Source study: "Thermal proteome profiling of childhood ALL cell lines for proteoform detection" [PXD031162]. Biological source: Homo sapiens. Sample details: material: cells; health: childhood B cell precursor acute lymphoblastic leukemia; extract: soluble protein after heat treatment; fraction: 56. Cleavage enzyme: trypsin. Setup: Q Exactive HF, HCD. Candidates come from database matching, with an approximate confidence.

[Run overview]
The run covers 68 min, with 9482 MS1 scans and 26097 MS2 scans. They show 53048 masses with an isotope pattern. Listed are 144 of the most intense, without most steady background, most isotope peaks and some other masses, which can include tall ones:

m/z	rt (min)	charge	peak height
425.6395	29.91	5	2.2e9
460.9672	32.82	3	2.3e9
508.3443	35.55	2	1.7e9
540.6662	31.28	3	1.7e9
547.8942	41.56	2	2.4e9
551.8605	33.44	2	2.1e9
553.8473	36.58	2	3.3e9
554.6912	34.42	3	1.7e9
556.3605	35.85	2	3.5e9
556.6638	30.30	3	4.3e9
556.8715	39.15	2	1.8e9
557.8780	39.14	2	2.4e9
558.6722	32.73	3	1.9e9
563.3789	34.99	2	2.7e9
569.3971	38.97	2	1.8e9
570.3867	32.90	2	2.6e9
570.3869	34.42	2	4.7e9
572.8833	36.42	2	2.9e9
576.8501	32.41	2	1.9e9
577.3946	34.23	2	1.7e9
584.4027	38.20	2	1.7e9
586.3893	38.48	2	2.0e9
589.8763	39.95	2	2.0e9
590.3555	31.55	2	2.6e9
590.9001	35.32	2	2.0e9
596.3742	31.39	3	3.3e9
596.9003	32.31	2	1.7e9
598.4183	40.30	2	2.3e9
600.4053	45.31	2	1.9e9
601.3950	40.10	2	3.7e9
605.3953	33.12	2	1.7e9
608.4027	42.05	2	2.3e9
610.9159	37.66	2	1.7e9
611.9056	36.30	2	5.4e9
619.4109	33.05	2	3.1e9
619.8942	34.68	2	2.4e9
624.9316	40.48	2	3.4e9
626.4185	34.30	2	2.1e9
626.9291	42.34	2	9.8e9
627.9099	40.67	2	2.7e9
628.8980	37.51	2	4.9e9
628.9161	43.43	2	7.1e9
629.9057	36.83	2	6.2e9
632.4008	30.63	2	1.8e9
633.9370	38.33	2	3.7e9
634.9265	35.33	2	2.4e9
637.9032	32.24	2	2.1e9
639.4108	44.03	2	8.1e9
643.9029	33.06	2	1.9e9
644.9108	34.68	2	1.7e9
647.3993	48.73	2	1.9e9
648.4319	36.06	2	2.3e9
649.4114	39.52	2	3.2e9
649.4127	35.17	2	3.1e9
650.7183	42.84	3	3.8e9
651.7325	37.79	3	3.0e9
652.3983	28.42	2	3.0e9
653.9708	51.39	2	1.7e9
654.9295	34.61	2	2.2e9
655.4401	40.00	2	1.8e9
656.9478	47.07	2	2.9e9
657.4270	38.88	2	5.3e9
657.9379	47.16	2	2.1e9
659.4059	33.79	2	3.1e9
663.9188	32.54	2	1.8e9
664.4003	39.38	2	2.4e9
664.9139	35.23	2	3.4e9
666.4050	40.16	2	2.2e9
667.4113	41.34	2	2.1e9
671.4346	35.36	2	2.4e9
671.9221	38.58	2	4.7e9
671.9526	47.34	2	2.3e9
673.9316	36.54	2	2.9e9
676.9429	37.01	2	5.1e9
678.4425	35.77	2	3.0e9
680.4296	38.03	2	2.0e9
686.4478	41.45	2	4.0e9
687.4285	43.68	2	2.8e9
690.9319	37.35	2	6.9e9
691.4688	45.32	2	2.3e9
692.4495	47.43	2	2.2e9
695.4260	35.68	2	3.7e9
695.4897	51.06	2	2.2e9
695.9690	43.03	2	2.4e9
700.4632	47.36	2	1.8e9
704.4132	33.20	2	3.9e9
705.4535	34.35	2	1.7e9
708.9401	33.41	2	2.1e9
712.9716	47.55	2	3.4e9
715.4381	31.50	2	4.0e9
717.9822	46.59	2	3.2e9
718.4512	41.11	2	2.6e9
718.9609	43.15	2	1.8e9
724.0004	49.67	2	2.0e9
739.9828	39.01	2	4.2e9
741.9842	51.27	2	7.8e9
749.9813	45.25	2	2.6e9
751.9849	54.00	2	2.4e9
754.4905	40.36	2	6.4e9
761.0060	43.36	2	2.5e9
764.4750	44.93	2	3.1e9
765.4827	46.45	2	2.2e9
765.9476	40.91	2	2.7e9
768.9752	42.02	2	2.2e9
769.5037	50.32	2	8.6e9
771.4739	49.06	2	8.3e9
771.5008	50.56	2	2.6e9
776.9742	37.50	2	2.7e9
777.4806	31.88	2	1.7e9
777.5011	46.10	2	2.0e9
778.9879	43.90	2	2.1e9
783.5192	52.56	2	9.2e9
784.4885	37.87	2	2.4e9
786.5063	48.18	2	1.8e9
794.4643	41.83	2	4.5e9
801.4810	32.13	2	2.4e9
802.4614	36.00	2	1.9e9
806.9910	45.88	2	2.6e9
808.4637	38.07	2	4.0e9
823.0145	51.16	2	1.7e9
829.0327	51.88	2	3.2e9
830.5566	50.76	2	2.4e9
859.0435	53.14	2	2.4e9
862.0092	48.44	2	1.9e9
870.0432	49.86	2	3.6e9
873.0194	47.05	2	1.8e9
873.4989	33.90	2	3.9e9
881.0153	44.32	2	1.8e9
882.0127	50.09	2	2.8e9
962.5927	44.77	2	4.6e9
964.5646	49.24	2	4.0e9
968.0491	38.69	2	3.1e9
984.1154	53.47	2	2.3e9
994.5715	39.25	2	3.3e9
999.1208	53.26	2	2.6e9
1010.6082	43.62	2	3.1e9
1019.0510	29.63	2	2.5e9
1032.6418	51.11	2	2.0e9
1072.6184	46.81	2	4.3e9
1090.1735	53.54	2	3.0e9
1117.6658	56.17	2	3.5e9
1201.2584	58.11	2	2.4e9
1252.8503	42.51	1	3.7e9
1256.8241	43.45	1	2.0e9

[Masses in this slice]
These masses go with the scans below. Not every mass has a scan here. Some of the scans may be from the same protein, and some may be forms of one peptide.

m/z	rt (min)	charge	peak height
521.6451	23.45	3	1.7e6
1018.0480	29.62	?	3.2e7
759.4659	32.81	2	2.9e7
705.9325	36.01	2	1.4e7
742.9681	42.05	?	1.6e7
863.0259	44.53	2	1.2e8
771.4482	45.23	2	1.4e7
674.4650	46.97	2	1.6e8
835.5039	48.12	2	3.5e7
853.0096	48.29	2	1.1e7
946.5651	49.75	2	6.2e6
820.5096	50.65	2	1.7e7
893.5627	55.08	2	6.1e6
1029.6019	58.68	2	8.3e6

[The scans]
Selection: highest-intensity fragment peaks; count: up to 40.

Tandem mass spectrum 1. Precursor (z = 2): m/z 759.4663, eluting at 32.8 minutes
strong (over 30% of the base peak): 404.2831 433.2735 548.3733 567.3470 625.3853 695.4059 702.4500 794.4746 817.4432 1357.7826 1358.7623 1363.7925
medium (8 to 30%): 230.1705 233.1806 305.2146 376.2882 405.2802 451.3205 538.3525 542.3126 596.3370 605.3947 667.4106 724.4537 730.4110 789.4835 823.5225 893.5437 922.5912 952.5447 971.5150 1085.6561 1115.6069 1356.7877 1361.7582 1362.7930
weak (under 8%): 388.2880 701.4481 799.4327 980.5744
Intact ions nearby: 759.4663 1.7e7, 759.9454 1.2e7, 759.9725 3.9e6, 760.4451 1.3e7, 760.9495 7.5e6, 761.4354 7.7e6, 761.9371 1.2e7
Best hit: [+304.2071]-QYVVVSSK[+304.2071] (very strong, 99%)
Source protein: Rho-associated protein kinase 1 (ROCK1, Q13464)
Identified fragments: 794.4746 b4 | 695.4059 b3 | 433.2735 b1 | 625.3853 y3 | 305.2146 tag ion | 596.3370 b2 | 724.4537 y4 | 893.5437 b5 | 823.5225 y5 | 451.3205 y1 | 538.3525 y2 | 1085.6561 y7 | 922.5912 y6 | 667.4106 a3 | 405.2802 a1 | 980.5744 b6

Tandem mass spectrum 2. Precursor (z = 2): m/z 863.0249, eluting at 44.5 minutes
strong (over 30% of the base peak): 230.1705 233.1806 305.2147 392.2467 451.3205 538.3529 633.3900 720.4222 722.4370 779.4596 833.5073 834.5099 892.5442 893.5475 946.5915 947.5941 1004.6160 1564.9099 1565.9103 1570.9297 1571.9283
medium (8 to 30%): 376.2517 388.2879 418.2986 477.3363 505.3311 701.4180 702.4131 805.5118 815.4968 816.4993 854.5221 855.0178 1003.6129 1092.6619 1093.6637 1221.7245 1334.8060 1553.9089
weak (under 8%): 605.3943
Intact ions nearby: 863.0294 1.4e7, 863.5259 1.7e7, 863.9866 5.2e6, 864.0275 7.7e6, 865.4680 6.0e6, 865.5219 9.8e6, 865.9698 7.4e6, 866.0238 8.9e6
Best hit: [+304.2071]-SLQSLLGPSSK[+304.2071] (very strong, 99%)
Source protein: Isoform 3 of Coronin-7 (CORO7, P57737-3) (or a close relative)
Identified fragments: 779.4596 y5 | 722.4370 y4 | 834.5099 b5 iso1 | 833.5073 b5 | 392.2467 b1 | 720.4222 b4 | 451.3205 y1 | 633.3900 b3 | 946.5915 b6 | 305.2147 tag ion | 892.5442 y6 | 538.3529 y2 | 505.3311 b2 | 816.4993 b5-H2O iso1 | 1003.6129 b7 | 815.4968 b5-H2O | 805.5118 a5 | 702.4131 b4-H2O | 1092.6619 y8 | 477.3363 a2 | 605.3943 a3

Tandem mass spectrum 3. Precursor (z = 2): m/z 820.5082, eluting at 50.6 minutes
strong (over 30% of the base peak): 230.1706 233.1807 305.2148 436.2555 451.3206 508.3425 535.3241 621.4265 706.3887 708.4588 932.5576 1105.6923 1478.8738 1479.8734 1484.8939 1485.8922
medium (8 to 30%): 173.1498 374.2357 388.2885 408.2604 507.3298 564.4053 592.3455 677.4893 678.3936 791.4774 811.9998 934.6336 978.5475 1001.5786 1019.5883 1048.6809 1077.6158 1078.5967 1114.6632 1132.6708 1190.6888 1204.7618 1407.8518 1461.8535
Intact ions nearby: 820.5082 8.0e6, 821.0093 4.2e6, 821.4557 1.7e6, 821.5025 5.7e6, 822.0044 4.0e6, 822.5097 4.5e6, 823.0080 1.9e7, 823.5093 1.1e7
Best hit: [+304.2071]-MVGNLLSLGK[+304.2071] (very strong, 99%)
Source protein: F-box only protein 21 (FBXO21, O94952)
Identified fragments: 436.2555 b1 | 508.3425 y2 | 451.3206 y1 | 708.4588 y4 | 535.3241 b2 | 706.3887 b4 | 932.5576 b6 | 305.2148 tag ion | 621.4265 y3 | 1105.6923 y8 | 408.2604 a1 | 1019.5883 b7 | 1114.6632 b8-H2O | 1204.7618 y9 | 1001.5786 b7-H2O | 934.6336 y6 | 592.3455 b3 | 811.9998 precursor-NH3++ | 507.3298 a2 | 1132.6708 b8 | 678.3936 a4

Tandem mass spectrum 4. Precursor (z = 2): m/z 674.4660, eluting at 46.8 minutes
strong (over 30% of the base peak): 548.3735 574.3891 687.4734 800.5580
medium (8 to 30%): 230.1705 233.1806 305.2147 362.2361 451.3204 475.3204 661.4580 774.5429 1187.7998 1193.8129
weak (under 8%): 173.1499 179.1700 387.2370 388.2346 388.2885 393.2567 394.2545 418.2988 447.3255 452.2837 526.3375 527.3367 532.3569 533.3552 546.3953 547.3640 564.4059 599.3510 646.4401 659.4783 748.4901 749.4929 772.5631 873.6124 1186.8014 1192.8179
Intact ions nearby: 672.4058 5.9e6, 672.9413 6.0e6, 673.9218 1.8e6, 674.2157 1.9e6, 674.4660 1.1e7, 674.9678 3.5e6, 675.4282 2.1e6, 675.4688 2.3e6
Best hit: [+304.2071]-GLVLLPK[+304.2071] (very strong, 99%)
Source protein: Isoform 3 of Coronin-7 (CORO7, P57737-3) (or a close relative)
Identified fragments: 548.3735 y2 | 687.4734 b4 | 574.3891 b3 | 800.5580 b5 | 475.3204 b2 | 661.4580 y3 | 451.3204 y1 | 362.2361 b1 | 305.2147 tag ion | 774.5429 y4 | 447.3255 a2 | 546.3953 a3 | 772.5631 a5 | 659.4783 a4 | 873.6124 y5

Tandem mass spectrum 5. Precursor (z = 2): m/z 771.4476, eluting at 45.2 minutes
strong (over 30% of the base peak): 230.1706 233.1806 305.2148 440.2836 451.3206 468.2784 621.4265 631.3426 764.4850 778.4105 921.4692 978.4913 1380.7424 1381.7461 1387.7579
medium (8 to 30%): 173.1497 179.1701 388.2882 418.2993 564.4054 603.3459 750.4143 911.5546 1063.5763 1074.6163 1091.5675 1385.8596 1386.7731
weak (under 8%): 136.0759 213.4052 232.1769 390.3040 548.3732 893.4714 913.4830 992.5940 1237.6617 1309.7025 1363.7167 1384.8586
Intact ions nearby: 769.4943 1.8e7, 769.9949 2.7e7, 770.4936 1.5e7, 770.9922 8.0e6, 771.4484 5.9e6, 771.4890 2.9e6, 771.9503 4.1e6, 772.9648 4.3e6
Best hit: [+304.2071]-YYFE[+14.0157]GIK[+304.2071] (strong, 90%)
Source protein: Activator of 90 kDa heat shock protein ATPase homolog 1 (AHSA1, O95433)
Identified fragments: 451.3206 y1 | 468.2784 b1 | 631.3426 b2 | 621.4265 y3 | 305.2148 tag ion | 778.4105 b3 | 440.2836 a1 | 978.4913 b5 | 921.4692 b4 | 764.4850 y4 | 911.5546 y5 | 1074.6163 y6 | 1091.5675 b6 | 750.4143 a3 | 564.4054 y2 | 603.3459 a2 | 1063.5763 a6 | 893.4714 a4 | 136.0759 imm. Y

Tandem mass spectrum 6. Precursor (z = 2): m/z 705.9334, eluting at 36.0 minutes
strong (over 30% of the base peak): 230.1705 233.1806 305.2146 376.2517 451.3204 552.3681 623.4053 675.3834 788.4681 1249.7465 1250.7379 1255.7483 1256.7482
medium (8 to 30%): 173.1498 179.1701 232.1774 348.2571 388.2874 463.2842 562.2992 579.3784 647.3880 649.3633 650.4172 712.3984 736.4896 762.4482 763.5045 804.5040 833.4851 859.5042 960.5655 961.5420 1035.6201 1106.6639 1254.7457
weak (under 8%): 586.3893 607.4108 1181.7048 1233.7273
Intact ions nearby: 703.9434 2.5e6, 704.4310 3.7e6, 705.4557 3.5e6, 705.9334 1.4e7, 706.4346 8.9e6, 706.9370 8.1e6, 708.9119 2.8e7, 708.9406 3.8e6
Best hit: [+304.2071]-APLIC[+57.0215]TK[+304.2071] (very strong, 98%)
Source protein: Retinoic acid-induced protein 1 (RAI1, Q7Z5J4)
Identified fragments: 451.3204 y1 | 376.2517 b1 | 305.2146 tag ion | 552.3681 y2 | 859.5042 b5 | 348.2571 a1 | 1035.6201 y6 | 712.3984 y3 | 586.3893 b3
Probable co-eluting peptide: [+304.2071]-ASWIAQK[+304.2071] (2+, m/z 706.43): 463.2842 b2 | 579.3784 y2 | 649.3633 b3 | 650.4172 y3 | 762.4482 b4 | 763.5045 y4 | 833.4851 b5 | 961.5420 b6

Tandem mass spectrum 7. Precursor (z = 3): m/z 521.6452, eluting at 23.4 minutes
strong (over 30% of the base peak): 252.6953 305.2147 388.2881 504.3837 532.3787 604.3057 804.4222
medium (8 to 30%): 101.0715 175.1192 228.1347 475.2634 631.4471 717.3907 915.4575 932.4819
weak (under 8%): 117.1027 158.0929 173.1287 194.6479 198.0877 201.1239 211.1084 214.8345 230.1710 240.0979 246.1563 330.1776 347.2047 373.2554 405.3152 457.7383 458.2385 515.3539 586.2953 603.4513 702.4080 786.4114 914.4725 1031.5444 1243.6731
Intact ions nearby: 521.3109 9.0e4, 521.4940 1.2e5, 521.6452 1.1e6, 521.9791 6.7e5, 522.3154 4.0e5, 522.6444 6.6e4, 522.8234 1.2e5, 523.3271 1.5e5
Best hit: [+304.2071]-KVVQSLEQTAR (weak, 50%) / K[+304.2071]VVQSLEQTAR (weak, 45%)
Source protein: Translin (TSN, Q15631)
Identified fragments, taking the likeliest candidate: 532.3787 b2 | 804.4222 y7 | 504.3837 a2 | 604.3057 y5 | 305.2147 tag ion | 631.4471 b3 | 932.4819 y8 | 475.2634 y4 | 101.0715 imm. Q | 175.1192 y1 | 915.4575 y8-NH3 | 717.3907 y6 | 228.1347 internal VQ | 458.2385 y4-NH3 | 347.2047 y3 | 914.4725 y8-H2O | 173.1287 internal SL-CO | 405.3152 a1 | 457.7383 y8-H2O++ | 586.2953 y5-H2O | 246.1563 y2 | 1031.5444 y9 | 158.0929 y1-NH3 | 603.4513 a3 | 786.4114 y7-H2O | 201.1239 internal SL | 330.1776 y3-NH3 | 515.3539 b2-NH3

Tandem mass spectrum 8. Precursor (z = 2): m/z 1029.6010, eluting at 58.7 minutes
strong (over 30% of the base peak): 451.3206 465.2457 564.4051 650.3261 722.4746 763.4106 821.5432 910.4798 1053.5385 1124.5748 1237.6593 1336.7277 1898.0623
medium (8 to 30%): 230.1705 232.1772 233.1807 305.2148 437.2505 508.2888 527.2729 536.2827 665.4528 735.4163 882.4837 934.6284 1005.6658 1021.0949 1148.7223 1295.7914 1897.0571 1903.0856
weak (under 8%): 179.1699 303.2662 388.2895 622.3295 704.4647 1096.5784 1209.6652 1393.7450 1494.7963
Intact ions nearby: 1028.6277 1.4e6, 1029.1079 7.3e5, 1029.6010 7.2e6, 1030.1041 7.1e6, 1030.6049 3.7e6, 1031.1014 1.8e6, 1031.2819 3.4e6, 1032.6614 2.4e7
Best hit: [+304.2071]-C[+57.0215]ANLFE[+14.0157]ALVGTLK[+304.2071] (strong, 90%)
Source protein: Costars family protein ABRACL (ABRACL, Q9P1F3)
Identified fragments: 722.4746 y4 | 451.3206 y1 | 1124.5748 b7 | 763.4106 b4 | 650.3261 b3 | 910.4798 b5 | 1053.5385 b6 | 1237.6593 b8 | 465.2457 b1 | 821.5432 y5 | 564.4051 y2 | 1336.7277 b9 | 536.2827 b2 | 934.6284 y6 | 1005.6658 y7 | 665.4528 y3 | 305.2148 tag ion | 735.4163 a4 | 1148.7223 y8 | 1295.7914 y9 | 882.4837 a5 | 437.2505 a1 | 1021.0949 precursor-NH3++ | 508.2888 a2 | 622.3295 a3 | 704.4647 y4-H2O | 1393.7450 b10 | 1209.6652 a8 | 1494.7963 b11 | 1096.5784 a7

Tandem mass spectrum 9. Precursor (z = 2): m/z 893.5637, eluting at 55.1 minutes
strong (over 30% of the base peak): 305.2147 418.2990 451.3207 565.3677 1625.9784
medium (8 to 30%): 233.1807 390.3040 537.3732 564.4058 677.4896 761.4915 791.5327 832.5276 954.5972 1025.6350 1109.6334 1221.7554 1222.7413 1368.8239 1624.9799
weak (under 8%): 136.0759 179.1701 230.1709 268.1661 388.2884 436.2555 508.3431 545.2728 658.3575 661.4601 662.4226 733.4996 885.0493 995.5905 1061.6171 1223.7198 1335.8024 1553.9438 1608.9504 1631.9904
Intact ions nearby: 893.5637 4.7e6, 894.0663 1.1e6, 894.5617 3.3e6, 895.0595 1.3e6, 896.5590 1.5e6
Best hit: [+304.2071]-LFPVAYNLIK[+304.2071] (very strong, 99%)
Source protein: SEC14-like protein 2 (SEC14L2, O76054)
Identified fragments: 418.2990 b1 | 451.3207 y1 | 565.3677 b2 | 305.2147 tag ion | 390.3040 a1 | 564.4058 y2 | 1221.7554 y8 | 832.5276 b5 | 761.4915 b4 | 1025.6350 y6 | 791.5327 y4 | 677.4896 y3 | 537.3732 a2 | 954.5972 y5 | 1109.6334 b7 | 1368.8239 y9 | 658.3575 internal PVAYNL | 995.5905 b6 | 1335.8024 b9 | 733.4996 a4 | 136.0759 imm. Y | 268.1661 internal PVA | 662.4226 b3 | 545.2728 internal PVAYN | 885.0493 precursor-NH3++

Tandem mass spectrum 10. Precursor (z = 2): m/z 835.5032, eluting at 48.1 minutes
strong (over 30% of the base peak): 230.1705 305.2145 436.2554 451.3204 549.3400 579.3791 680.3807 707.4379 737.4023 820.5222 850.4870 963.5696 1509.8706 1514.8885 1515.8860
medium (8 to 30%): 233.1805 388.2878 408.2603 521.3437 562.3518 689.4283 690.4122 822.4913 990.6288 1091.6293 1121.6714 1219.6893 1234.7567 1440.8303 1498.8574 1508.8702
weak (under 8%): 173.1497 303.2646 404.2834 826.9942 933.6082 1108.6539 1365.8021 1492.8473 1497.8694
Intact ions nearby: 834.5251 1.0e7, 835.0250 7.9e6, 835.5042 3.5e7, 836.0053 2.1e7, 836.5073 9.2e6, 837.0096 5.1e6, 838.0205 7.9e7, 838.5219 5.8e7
Best hit: [+304.2071]-MIMGIIQQK[+304.2071] (very strong, 99%)
Source protein: Protein transport protein Sec24D (SEC24D, O94855)
Identified fragments: 436.2554 b1 | 850.4870 b5 | 451.3204 y1 | 549.3400 b2 | 737.4023 b4 | 707.4379 y3 | 963.5696 b6 | 305.2145 tag ion | 820.5222 y4 | 680.3807 b3 | 579.3791 y2 | 990.6288 y6 | 408.2603 a1 | 1091.6293 b7 | 690.4122 y3-NH3 | 822.4913 a5 | 1121.6714 y7 | 1234.7567 y8 | 521.3437 a2 | 562.3518 y2-NH3 | 1219.6893 b8 | 689.4283 y3-H2O | 933.6082 y5 | 826.9942 precursor-NH3++

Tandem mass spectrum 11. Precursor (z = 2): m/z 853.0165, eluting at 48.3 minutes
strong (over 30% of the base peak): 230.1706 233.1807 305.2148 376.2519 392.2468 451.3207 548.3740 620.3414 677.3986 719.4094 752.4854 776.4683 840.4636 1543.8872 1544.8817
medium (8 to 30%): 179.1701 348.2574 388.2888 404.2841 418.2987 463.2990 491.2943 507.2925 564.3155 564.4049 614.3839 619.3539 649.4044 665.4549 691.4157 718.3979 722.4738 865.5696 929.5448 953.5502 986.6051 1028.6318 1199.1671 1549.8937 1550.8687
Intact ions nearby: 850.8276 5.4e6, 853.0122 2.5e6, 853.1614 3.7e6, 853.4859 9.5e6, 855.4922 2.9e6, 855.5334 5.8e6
Best hit: [+304.2071]-AMGIYISTLK[+304.2071] (very strong, 99%)
Source protein: Activator of 90 kDa heat shock protein ATPase homolog 1 (AHSA1, O95433)
Identified fragments: 451.3207 y1 | 305.2148 tag ion | 677.3986 b4 | 840.4636 b5 | 752.4854 y4 | 376.2519 b1 | 564.4049 y2 | 564.3155 b3 | 953.5502 b6 | 1028.6318 y6 | 507.2925 b2 | 348.2574 a1 | 665.4549 y3 | 649.4044 a4 | 865.5696 y5

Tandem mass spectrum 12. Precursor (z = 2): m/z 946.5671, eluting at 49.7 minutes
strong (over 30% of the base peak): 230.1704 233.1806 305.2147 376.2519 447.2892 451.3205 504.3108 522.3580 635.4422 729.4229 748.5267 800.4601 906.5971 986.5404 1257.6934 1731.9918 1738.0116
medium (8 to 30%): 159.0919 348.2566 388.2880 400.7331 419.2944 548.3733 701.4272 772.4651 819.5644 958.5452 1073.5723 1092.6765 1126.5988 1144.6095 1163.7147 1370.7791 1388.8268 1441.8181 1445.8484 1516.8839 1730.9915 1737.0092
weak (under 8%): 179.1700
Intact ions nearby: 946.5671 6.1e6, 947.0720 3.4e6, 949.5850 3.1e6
Best hit: [+304.2071]-AAGPQAWSALLAK[+304.2071] (very strong, 99%)
Source protein: Isoform 2 of Diacylglycerol kinase zeta (DGKZ, Q13574-1)
Identified fragments: 451.3205 y1 | 376.2519 b1 | 522.3580 y2 | 447.2892 b2 | 800.4601 b6 | 635.4422 y3 | 504.3108 b3 | 906.5971 y6 | 729.4229 b5 | 305.2147 tag ion | 986.5404 b7 | 1257.6934 b10 | 748.5267 y4 | 1092.6765 y7 | 1144.6095 b9 | 819.5644 y5 | 1370.7791 b11 | 1073.5723 b8 | 348.2566 a1 | 958.5452 a7 | 1163.7147 y8 | 1441.8181 b12 | 772.4651 a6 | 1126.5988 b9-H2O | 1445.8484 y11 | 701.4272 a5 | 159.0919 imm. W | 1388.8268 y10 | 1516.8839 y12 | 419.2944 a2

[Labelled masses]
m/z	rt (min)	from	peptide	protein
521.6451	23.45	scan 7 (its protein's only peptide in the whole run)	[+304.2071]-KVVQSLEQTAR (site uncertain)	TSN (rests on one peptide)
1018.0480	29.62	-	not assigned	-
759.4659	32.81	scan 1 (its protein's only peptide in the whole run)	[+304.2071]-QYVVVSSK[+304.2071]	ROCK1 (rests on one peptide)
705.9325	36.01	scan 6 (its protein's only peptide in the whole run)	[+304.2071]-APLIC[+57.0215]TK[+304.2071]	RAI1 (rests on one peptide)
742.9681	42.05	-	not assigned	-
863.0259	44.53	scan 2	[+304.2071]-SLQSLLGPSSK[+304.2071]	CORO7 (or a close relative)
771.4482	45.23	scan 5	[+304.2071]-YYFE[+14.0157]GIK[+304.2071]	AHSA1
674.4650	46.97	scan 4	[+304.2071]-GLVLLPK[+304.2071]	CORO7 (or a close relative)
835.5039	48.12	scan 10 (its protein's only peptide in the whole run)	[+304.2071]-MIMGIIQQK[+304.2071]	SEC24D (rests on one peptide)
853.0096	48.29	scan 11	[+304.2071]-AMGIYISTLK[+304.2071]	AHSA1
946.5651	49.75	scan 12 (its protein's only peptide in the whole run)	[+304.2071]-AAGPQAWSALLAK[+304.2071]	DGKZ (rests on one peptide)
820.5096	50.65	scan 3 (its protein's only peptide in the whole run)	[+304.2071]-MVGNLLSLGK[+304.2071]	FBXO21 (rests on one peptide)
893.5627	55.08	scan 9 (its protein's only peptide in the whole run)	[+304.2071]-LFPVAYNLIK[+304.2071]	SEC14L2 (rests on one peptide)
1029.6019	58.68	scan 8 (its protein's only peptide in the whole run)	[+304.2071]-C[+57.0215]ANLFE[+14.0157]ALVGTLK[+304.2071]	ABRACL (rests on one peptide)

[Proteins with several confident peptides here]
- Scans 2 and 4: 2 peptides of Isoform 3 of Coronin-7 (CORO7, P57737-3). These scans cover residues 462-472 and 781-787 of its 1048 residues. Each could also come from a close relative.
- Scans 5 and 11: 2 peptides of Activator of 90 kDa heat shock protein ATPase homolog 1 (AHSA1, O95433). These scans cover residues 147-156 and 322-328 of its 338 residues.